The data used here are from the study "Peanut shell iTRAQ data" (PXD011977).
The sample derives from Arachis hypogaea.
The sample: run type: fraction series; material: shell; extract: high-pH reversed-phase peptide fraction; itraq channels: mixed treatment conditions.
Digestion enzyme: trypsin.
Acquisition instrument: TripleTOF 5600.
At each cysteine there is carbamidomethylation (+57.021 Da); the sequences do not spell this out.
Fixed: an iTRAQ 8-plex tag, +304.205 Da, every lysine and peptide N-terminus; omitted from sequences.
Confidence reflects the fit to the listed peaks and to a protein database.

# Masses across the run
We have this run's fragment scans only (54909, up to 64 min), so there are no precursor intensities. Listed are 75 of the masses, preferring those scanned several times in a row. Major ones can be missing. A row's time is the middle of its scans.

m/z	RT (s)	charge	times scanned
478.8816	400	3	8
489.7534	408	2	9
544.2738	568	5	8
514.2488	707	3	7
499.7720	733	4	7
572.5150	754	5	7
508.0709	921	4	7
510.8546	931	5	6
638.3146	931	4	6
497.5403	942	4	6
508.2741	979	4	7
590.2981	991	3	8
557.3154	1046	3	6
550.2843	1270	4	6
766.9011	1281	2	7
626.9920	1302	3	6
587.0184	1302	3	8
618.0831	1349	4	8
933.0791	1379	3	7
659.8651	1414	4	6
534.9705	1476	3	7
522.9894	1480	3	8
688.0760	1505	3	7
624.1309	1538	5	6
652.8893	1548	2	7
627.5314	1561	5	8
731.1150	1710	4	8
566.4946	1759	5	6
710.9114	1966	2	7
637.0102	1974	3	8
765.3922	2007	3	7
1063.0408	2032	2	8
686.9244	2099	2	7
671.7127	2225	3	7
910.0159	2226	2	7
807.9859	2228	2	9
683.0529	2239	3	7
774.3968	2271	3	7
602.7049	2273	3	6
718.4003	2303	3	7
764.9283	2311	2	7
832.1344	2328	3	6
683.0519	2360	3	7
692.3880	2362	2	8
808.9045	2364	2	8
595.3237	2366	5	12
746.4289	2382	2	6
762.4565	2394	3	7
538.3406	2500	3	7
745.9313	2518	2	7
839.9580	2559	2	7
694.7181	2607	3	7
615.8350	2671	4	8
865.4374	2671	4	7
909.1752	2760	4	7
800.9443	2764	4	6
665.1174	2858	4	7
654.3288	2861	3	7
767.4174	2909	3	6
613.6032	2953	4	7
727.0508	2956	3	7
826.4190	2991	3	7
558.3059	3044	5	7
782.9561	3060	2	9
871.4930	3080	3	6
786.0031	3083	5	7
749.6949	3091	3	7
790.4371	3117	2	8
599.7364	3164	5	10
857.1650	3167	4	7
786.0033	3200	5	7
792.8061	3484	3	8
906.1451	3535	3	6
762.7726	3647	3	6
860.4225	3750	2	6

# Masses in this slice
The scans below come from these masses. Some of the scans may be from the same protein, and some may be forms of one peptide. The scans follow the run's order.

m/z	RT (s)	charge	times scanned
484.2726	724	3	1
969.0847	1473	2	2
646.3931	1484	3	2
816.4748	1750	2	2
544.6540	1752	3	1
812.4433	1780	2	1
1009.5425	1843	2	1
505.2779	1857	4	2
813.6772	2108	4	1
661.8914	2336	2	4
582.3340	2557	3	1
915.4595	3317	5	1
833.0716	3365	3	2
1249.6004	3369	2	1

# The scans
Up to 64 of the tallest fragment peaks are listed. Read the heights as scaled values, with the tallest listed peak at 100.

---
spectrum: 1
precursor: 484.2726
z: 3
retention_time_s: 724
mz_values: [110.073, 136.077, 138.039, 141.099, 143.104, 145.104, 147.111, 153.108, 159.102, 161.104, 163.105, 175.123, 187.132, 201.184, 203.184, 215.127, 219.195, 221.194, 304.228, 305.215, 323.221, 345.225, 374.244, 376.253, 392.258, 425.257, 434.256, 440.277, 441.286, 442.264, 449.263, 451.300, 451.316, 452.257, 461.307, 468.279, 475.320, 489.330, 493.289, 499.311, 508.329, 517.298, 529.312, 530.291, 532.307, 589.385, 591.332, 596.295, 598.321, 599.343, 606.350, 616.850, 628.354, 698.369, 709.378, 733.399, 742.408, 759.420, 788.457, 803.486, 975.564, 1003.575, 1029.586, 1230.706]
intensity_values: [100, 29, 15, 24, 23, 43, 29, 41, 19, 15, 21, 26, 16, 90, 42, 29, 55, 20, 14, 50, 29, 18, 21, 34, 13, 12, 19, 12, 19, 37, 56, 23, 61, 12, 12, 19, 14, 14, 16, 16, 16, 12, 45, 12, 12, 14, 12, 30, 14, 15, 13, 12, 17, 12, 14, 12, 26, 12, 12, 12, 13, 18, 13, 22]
Fragment assignments: 345.225 y_3 +IGR; 529.312 y_5 +SP; 742.408 y_7 +NV; 530.291 y_10²⁺ +GM(ox)L; 449.263 b_2 +SG; 596.295 b_3 +M(ox); 709.378 b_4 +L; 425.257 y_4-NH3; 759.420 b_5-CH4SO
Best candidate: SGM(ox)LNVSPIGR
Certainty: medium
Protein: Phosphomannomutase (Ahy_A04g018356, A0A445DDG6), if the peptide is right

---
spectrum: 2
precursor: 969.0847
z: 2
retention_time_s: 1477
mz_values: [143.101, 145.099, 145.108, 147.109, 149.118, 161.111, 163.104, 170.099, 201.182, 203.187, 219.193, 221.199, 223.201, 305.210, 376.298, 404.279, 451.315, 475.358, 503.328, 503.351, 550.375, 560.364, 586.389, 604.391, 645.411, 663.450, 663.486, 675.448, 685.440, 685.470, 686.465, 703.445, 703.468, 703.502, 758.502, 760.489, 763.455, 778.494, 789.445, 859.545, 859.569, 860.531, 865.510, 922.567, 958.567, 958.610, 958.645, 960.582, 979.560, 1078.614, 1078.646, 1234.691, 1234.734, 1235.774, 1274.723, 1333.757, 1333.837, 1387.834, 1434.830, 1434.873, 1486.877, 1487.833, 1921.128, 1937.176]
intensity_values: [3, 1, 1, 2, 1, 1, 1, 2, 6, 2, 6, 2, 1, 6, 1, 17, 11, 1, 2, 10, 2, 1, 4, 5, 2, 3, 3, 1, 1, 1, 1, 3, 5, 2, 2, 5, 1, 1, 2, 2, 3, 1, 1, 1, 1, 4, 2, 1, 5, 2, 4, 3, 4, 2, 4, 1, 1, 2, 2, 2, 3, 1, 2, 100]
Fragment assignments: 451.315 y_1 +K; 778.494 y_4 +DLV; 922.567 y_6 +GS; 979.560 y_7 +G; 1078.646 y_8 +V; 1234.734 y_10 +GV; 1434.830 y_12 +TV; 404.279 b_1 +V; 503.351 b_2 +V; 604.391 b_3 +T; 703.468 b_4 +V; 760.489 b_5 +G; 859.545 b_6 +V; 958.610 b_7 +V; 1274.723 b_11; 1387.834 b_12 +L; 1486.877 b_13 +V; 586.389 b_3-H2O; 475.358 a_2; 960.582 prec-NH3²⁺; 1937.176 prec; 305.210 cleaved tag
Best candidate: VVTVGVVGGSDLVK
Certainty: high
Protein: Phosphomannomutase (Ahy_A04g018356, A0A445DDG6)

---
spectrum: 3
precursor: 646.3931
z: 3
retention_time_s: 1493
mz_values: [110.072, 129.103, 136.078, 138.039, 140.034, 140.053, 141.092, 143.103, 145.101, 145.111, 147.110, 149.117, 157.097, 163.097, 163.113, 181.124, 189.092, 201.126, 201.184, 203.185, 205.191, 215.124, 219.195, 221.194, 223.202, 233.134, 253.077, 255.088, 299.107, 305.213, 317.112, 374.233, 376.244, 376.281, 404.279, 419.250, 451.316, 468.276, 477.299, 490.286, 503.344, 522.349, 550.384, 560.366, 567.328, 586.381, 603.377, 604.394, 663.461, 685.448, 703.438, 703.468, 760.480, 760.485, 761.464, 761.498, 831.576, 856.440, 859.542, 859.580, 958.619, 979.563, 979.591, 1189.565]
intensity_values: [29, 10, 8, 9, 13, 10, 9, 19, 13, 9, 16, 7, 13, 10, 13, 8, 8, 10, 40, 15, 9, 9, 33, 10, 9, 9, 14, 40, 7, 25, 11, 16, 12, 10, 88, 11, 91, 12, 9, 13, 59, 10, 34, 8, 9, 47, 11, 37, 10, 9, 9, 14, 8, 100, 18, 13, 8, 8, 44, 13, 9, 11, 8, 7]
Same neutral mass as scan 2, at another charge and at about the same time. Shared peaks include that scan's b_2, b_3, b_4, b_5, b_6, b_7, y_1 and y_7.
Fragment assignments: 451.316 y_1 +K; 550.384 y_2 +V; 663.461 y_3 +L; 979.563 y_7; 490.286 y_7²⁺; 404.279 b_1 +V; 503.344 b_2 +V; 604.394 b_3 +T; 703.468 b_4 +V; 760.485 b_5 +G; 859.542 b_6 +V; 958.619 b_7 +V; 761.464 y_4-NH3; 586.381 b_3-H2O; 685.448 b_4-H2O; 376.281 a_1; 129.103 internal VG-CO; 157.097 internal VG; 305.213 cleaved tag
Best candidate: VVTVGVVGGSDLVK
Certainty: high
Protein: Phosphomannomutase (Ahy_A04g018356, A0A445DDG6)

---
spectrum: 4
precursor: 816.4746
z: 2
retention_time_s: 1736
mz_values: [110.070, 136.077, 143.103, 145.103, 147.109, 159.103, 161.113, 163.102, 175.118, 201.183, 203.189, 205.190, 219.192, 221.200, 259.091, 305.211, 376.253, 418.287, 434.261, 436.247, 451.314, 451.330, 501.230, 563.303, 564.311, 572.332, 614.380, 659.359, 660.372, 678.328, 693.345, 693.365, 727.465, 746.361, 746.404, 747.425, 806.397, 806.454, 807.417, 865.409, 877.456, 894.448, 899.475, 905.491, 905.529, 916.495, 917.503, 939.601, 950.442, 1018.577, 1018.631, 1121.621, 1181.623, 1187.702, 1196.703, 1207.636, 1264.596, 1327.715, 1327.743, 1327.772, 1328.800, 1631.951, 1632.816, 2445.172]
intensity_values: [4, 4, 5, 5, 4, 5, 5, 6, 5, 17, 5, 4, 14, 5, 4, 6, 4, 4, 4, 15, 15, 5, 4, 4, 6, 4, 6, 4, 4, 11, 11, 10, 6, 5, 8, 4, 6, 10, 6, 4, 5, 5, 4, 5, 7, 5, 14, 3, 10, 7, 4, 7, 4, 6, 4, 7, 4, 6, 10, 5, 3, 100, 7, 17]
Fragment assignments: 451.314 y_1 +K; 614.380 y_2 +Y; 727.465 y_3 +L; 939.601 y_5 +LV; 1196.703 y_7 +QE; 436.247 b_1 +M; 564.311 b_2 +Q; 693.345 b_3 +E; 905.491 b_5 +LV; 1018.577 b_6 +L; 1181.623 b_7 +Y; 1631.951 prec; 136.077 imm. Y; 305.211 cleaved tag
Best candidate: MQELVLYK
Certainty: high
Protein: Uncharacterized protein (Ahy_A06g030366, A0A445CW74)

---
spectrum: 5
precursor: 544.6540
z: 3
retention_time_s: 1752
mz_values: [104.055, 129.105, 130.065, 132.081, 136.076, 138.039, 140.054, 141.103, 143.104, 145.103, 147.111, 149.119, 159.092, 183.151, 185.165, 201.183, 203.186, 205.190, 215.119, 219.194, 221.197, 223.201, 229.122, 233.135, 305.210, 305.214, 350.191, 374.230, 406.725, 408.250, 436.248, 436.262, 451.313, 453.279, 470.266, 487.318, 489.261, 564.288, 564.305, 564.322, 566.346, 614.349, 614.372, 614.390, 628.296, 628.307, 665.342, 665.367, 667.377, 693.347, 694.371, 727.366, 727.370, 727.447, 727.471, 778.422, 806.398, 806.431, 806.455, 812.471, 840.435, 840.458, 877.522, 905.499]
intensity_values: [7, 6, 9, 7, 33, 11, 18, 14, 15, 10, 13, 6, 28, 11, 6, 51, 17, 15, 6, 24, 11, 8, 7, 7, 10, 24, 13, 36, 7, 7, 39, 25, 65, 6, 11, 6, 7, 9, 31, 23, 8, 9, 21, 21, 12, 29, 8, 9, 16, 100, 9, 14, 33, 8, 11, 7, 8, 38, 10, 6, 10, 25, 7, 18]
The same neutral mass as scan 4, in a different charge state and at about the same time. The peaks in common include that scan's b_1, b_2, b_3, b_5, y_1 and y_2.
Fragment assignments: 451.313 y_1 +K; 614.372 y_2 +Y; 436.248 b_1 +M; 564.305 b_2 +Q; 693.347 b_3 +E; 806.431 b_4 +L; 905.499 b_5 +V; 408.250 a_1; 136.076 imm. Y; 305.210 cleaved tag
Best candidate: MQELVLYK
Certainty: high
Protein: Uncharacterized protein (Ahy_A06g030366, A0A445CW74)

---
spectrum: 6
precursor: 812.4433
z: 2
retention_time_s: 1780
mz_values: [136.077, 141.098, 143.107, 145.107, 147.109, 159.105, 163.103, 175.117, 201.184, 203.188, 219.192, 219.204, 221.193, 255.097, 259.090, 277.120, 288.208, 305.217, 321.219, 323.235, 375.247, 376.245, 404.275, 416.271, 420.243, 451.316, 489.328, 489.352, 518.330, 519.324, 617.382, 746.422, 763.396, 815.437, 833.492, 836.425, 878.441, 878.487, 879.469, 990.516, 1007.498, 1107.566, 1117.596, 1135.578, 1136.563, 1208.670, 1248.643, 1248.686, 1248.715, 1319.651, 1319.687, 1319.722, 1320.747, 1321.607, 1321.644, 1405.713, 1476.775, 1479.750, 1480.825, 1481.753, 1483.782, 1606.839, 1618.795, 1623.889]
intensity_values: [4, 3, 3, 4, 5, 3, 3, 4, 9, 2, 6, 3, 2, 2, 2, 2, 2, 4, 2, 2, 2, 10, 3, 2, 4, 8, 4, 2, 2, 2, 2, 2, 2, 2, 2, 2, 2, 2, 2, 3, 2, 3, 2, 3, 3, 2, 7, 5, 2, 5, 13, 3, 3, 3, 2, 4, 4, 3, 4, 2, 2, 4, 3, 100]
Fragment assignments: 175.117 y_1 +R; 288.208 y_2 +L; 878.487 y_7; 1007.498 y_8 +E; 1135.578 y_9 +Q; 1248.643 y_10 +I; 376.245 b_1 +A; 489.328 b_2 +I; 617.382 b_3 +Q; 746.422 b_4 +E; 815.437 b_5-H2O; 1319.687 b_9-NH3; 1623.889 prec
Best candidate: AIQESVFEQLR
Certainty: high
Protein: Transcriptional corepressor SEUSS (Ahy_A08g038130, A0A445BSY5)

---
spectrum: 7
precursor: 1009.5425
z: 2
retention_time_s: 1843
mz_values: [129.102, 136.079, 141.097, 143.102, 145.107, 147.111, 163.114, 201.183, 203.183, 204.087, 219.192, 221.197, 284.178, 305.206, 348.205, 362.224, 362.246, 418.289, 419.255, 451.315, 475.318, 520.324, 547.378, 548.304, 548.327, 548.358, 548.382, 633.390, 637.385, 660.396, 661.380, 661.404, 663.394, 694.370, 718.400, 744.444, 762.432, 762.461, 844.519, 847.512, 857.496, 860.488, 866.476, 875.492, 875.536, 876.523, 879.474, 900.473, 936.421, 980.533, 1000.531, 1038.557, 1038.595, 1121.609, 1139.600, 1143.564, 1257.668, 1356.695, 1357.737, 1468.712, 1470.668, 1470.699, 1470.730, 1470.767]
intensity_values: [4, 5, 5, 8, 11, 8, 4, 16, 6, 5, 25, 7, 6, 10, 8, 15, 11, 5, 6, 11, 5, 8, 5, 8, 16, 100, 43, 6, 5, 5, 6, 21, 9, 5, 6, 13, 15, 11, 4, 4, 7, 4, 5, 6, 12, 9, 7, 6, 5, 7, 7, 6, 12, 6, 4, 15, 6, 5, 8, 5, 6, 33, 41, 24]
Fragment assignments: 451.315 y_1 +K; 663.394 y_3 +DP; 879.474 y_5 +SE; 980.533 y_6 +T; 1143.564 y_7 +Y; 1357.737 y_9 +TI; 548.304 b_2 +GW; 661.404 b_3 +L; 762.432 b_4 +T; 875.536 b_5 +I; 1038.595 b_6 +Y; 1470.730 b_10; 744.444 b_4-H2O; 1121.609 b_7-H2O; 520.324 a_2; 633.390 a_3; 136.079 imm. Y
Best candidate: GWLTIYTSEDPK
Certainty: high
Protein: Phospholipase A1 (Ahy_B03g066632, A0A445A4R0)

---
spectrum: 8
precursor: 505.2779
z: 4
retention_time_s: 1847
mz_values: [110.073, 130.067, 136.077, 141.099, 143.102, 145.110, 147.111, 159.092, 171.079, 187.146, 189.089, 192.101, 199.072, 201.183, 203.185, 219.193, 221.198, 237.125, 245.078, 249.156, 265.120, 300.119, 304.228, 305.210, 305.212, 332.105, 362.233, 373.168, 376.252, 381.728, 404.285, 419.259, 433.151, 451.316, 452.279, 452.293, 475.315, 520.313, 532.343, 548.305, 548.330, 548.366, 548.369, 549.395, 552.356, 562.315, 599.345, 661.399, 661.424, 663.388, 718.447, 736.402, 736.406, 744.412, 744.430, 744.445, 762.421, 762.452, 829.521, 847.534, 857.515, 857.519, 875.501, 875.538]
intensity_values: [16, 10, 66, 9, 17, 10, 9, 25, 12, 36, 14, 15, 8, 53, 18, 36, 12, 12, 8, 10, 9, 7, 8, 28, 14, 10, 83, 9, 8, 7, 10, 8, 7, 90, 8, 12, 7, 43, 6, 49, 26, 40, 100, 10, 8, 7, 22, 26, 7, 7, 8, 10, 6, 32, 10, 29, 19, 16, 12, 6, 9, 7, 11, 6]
Same neutral mass as scan 7, at another charge and at about the same time. The peaks in common include scan 7's b_2, b_3, b_5, y_1 and y_3.
Fragment assignments: 451.316 y_1 +K; 548.369 y_2 +P; 663.388 y_3 +D; 362.233 b_1 +G; 548.305 b_2 +W; 661.399 b_3 +L; 762.452 b_4 +T; 875.538 b_5 +I; 744.430 b_4-H2O; 857.519 b_5-H2O; 520.313 a_2; 847.534 a_5; 245.078 internal ED; 265.120 internal YT; 332.105 internal SED; 433.151 internal TSED; 136.077 imm. Y; 159.092 imm. W; 305.212 cleaved tag
Best candidate: GWLTIYTSEDPK
Certainty: high
Protein: Phospholipase A1 (Ahy_B03g066632, A0A445A4R0)

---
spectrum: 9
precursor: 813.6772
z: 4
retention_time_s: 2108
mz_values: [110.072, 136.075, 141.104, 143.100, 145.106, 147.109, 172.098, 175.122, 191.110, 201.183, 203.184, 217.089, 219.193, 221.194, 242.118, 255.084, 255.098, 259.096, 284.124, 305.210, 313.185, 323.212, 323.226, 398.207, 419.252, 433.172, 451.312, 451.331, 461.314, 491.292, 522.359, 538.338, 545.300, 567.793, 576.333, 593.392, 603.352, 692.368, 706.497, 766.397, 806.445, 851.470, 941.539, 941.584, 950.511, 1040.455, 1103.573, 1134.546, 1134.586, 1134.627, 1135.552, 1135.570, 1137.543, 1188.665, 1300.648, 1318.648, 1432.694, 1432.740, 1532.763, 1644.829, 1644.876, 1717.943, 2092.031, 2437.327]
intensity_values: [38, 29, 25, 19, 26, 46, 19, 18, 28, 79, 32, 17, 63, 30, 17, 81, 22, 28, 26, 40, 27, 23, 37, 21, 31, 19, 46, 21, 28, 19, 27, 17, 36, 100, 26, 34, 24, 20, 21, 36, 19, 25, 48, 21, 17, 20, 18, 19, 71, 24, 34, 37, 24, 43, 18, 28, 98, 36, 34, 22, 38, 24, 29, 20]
Fragment assignments: 451.312 y_1 +K; 522.359 y_2 +A; 593.392 y_3 +A; 461.314 b_1 +R; 851.470 b_5; 1134.586 b_8 +PAD; 567.793 b_8²⁺; 1318.648 b_10 +PS; 1432.694 b_11 +N; 766.397 b_12²⁺ +V; 1644.876 b_13 +L; 1103.573 b_18²⁺; 1300.648 b_10-H2O; 284.124 internal PAD; 305.210 cleaved tag
Best candidate: RFEGGPADPSNVLVFEDAPSGVLAAK
Certainty: fairly high
Protein: glycerol-1-phosphatase (Ahy_B01g055084, A0A445AV48)

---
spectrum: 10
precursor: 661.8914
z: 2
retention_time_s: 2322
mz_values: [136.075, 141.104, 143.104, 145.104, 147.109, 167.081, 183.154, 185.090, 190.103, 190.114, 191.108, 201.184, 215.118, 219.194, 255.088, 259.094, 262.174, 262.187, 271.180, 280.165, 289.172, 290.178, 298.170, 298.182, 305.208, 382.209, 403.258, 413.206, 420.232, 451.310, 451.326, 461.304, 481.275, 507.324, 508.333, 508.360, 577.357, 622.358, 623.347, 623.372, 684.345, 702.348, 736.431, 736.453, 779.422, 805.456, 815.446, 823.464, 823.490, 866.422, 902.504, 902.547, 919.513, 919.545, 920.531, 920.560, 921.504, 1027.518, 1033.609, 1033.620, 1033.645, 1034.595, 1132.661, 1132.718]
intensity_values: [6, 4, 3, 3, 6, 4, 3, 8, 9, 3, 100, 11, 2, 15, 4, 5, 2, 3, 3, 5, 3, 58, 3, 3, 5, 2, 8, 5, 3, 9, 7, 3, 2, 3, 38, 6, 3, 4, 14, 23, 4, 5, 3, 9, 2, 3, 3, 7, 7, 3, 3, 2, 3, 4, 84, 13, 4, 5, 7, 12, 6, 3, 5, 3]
Fragment assignments: -
Best candidate: no peptide assigned

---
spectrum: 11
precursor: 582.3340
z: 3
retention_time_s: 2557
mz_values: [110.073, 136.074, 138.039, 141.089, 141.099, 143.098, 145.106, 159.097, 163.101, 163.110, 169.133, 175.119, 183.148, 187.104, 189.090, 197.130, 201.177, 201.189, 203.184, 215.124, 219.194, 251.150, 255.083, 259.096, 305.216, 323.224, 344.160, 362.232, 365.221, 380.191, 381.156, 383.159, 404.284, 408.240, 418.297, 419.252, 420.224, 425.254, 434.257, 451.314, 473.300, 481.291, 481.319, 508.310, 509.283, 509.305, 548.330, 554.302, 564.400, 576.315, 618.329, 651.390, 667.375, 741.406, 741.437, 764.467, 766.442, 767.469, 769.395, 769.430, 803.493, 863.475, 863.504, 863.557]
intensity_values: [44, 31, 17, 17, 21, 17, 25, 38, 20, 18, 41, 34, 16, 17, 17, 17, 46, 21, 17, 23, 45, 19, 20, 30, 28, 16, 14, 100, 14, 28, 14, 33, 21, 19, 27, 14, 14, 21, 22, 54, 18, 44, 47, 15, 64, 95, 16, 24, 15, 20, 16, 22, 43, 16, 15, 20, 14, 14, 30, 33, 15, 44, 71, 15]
Fragment assignments: 175.119 y_1 +R; 425.254 y_3 +HL; 554.302 y_4 +E; 667.375 y_5 +L; 863.504 y_7 +PV; 362.232 b_1 +G; 509.305 b_2 +F; 769.430 b_4 +PY; 408.240 y_3-NH3; 380.191 internal LEH; 576.315 internal PVLEH; 110.073 imm. H; 136.074 imm. Y
Best candidate: GFPYLPVLEHLR
Certainty: high
Protein: Ig-like domain-containing protein (Ahy_A03g012942, A0A445DUH8)

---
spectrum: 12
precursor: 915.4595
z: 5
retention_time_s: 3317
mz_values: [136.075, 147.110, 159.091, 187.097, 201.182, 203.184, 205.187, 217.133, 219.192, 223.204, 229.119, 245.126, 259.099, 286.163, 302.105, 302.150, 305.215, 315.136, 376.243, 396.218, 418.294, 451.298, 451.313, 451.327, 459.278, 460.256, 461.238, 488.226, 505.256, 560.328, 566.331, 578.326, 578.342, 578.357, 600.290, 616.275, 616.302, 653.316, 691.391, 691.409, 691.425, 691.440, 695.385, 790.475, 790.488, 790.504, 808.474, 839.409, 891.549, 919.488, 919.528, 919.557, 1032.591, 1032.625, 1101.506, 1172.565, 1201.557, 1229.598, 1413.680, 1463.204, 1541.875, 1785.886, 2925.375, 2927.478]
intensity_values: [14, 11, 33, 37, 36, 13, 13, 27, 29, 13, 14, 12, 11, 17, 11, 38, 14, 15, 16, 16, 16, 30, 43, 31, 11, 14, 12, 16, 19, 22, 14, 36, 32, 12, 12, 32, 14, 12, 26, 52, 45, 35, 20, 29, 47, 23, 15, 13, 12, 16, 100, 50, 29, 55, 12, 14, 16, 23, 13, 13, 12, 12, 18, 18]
Fragment assignments: 451.313 y_1 +K; 566.331 y_2 +D; 695.385 y_3 +E; 808.474 y_4 +L; 1541.875 y_7 +WDK; 1172.565 y_14²⁺; 2925.375 y_20; 1463.204 y_20²⁺; 376.243 b_1 +A; 578.342 b_3 +TT; 691.425 b_4 +L; 790.504 b_5 +V; 919.528 b_6 +E; 1032.625 b_7 +L; 790.475 y_4-H2O; 396.218 y_4-NH3²⁺; 459.278 b_2-H2O; 560.328 b_3-H2O; 302.150 internal PFG; 488.226 internal PFGW; 159.091 imm. W
Best candidate: ATTLVELPFGWQPGIQEGAADWDEDWDKLEDK isolated at M+1
Certainty: medium
Next best: ATTLVELPFGWQ(deam)PGIQEGAADWDEDWDKLEDK - very low
Deamidation and a 13C precursor both add about 1 Da.
Protein: Uncharacterized protein (Ahy_A06g030366, A0A445CW74)

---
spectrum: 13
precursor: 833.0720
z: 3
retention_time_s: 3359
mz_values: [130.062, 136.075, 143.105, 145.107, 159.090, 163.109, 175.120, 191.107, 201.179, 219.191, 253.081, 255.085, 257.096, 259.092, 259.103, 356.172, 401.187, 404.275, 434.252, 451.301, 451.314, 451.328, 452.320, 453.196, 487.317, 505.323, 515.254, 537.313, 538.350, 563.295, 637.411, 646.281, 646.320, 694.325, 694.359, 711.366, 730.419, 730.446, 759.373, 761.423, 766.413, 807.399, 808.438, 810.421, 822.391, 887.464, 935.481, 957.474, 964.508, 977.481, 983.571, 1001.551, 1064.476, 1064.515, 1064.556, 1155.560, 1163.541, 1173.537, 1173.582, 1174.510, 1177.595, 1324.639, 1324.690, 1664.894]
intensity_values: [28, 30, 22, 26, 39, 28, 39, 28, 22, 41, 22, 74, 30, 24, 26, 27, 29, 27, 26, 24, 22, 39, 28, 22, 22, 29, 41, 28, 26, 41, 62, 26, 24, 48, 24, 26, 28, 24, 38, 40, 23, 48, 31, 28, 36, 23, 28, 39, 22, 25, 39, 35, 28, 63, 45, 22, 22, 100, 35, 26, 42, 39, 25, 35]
Fragment assignments: 175.120 y_1 +R; 515.254 y_5; 646.281 y_6 +M; 759.373 y_7 +L; 1173.537 y_11; 434.252 b_1 +E; 563.295 b_2 +E; 694.325 b_3 +M; 935.481 b_5 +LQ; 1064.515 b_6 +E; 1177.595 b_7 +L; 1324.690 b_8 +F; 1155.560 y_11-H2O
Best candidate: EEMLQELFPTSELMPGADR
Certainty: fairly high
Protein: glycerol-1-phosphatase (Ahy_B01g055084, A0A445AV48)

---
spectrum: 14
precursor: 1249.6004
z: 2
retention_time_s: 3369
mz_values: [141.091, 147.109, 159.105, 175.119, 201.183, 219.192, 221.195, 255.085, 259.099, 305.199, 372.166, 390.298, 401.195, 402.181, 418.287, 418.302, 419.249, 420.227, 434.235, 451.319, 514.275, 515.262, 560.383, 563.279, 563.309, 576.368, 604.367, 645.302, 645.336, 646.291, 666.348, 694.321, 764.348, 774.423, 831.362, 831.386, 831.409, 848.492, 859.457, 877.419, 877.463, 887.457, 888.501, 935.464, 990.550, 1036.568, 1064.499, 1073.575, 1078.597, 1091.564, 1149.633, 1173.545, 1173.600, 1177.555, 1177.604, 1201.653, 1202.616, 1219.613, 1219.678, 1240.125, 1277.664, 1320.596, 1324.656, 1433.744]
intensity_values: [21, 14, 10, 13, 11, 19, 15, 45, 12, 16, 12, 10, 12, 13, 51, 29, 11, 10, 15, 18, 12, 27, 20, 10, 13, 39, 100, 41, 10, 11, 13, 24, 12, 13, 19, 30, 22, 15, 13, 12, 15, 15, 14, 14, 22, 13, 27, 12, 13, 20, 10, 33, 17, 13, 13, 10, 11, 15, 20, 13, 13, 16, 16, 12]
Fragment assignments: 175.119 y_1 +R; 515.262 y_5; 646.291 y_6 +M; 1173.545 y_11; 1320.596 y_12 +F; 694.321 b_3 +EEM; 935.464 b_5 +LQ; 1064.499 b_6 +E; 1177.604 b_7 +L; 1324.656 b_8 +F; 666.348 a_3; 1240.125 prec-H2O²⁺
Best candidate: EEMLQELFPTSELMPGADR isolated at M+1
Certainty: fairly high
Protein: glycerol-1-phosphatase (Ahy_B01g055084, A0A445AV48)

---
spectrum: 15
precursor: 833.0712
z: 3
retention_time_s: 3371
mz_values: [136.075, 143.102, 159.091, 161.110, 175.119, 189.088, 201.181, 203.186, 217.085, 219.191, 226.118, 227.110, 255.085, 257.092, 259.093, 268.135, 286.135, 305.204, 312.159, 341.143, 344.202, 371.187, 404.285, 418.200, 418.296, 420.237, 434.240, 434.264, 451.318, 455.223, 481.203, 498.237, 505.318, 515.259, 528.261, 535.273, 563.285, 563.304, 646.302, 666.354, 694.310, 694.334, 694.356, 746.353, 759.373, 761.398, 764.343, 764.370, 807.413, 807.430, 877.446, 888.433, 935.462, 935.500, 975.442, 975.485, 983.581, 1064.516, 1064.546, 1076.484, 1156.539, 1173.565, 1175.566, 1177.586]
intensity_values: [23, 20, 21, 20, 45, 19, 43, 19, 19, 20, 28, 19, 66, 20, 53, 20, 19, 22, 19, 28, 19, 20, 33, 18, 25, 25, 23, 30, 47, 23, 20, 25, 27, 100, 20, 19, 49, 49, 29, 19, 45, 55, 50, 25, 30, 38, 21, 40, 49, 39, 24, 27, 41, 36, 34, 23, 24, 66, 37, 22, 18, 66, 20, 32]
The same precursor as scan 13 and at about the same time. Recurring here: that scan's b_2, b_3, b_5, b_6, b_7, y_1, y_5 and y_7.
Fragment assignments: 175.119 y_1 +R; 418.200 y_4 +GAD; 515.259 y_5 +P; 646.302 y_6 +M; 759.373 y_7 +L; 888.433 y_8 +E; 975.442 y_9 +S; 1076.484 y_10 +T; 1173.565 y_11 +P; 434.264 b_1 +E; 563.304 b_2 +E; 694.334 b_3 +M; 807.430 b_4 +L; 935.500 b_5 +Q; 1064.516 b_6 +E; 1177.586 b_7 +L; 498.237 y_5-NH3; 371.187 y_7-H2O²⁺; 1156.539 y_11-NH3; 666.354 a_3; 226.118 internal PGA; 341.143 internal PGAD
Best candidate: EEMLQELFPTSELMPGADR
Certainty: high
Protein: glycerol-1-phosphatase (Ahy_B01g055084, A0A445AV48)

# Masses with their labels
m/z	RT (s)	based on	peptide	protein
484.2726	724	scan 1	SGM(ox)LNVSPIGR (uncertain)	Phosphomannomutase (A0A445DDG6), if the peptide is right
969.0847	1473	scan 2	VVTVGVVGGSDLVK	Phosphomannomutase (A0A445DDG6)
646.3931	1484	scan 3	VVTVGVVGGSDLVK	Phosphomannomutase (A0A445DDG6)
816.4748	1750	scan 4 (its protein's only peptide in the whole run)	MQELVLYK	Uncharacterized protein (A0A445CW74) (rests on one peptide)
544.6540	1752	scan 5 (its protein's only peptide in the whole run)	MQELVLYK	Uncharacterized protein (A0A445CW74) (rests on one peptide)
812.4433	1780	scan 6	AIQESVFEQLR	Transcriptional corepressor SEUSS (A0A445BSY5)
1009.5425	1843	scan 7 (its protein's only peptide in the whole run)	GWLTIYTSEDPK	Phospholipase A1 (A0A445A4R0) (rests on one peptide)
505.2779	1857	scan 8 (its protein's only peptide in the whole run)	GWLTIYTSEDPK	Phospholipase A1 (A0A445A4R0) (rests on one peptide)
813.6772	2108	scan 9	RFEGGPADPSNVLVFEDAPSGVLAAK	glycerol-1-phosphatase (A0A445AV48)
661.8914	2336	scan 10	no label	-
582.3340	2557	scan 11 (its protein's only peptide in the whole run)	GFPYLPVLEHLR	Ig-like domain-containing protein (A0A445DUH8) (rests on one peptide)
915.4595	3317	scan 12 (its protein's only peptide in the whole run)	ATTLVELPFGWQPGIQEGAADWDEDWDKLEDK isolated at M+1 (uncertain)	Uncharacterized protein (A0A445CW74) (rests on one peptide)
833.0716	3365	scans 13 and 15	EEMLQELFPTSELMPGADR	glycerol-1-phosphatase (A0A445AV48)
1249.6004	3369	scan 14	EEMLQELFPTSELMPGADR isolated at M+1	glycerol-1-phosphatase (A0A445AV48)

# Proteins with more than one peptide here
- Scans 4, 5 and 12: 2 peptides of Uncharacterized protein (Ahy_A06g030366, A0A445CW74). These scans cover residues 564-571 and 678-709 of its 1011 residues.
- Scans 9, 13, 14 and 15: 2 peptides of glycerol-1-phosphatase (Ahy_B01g055084, A0A445AV48). These scans cover residues 156-174 and 238-263 of its 305 residues.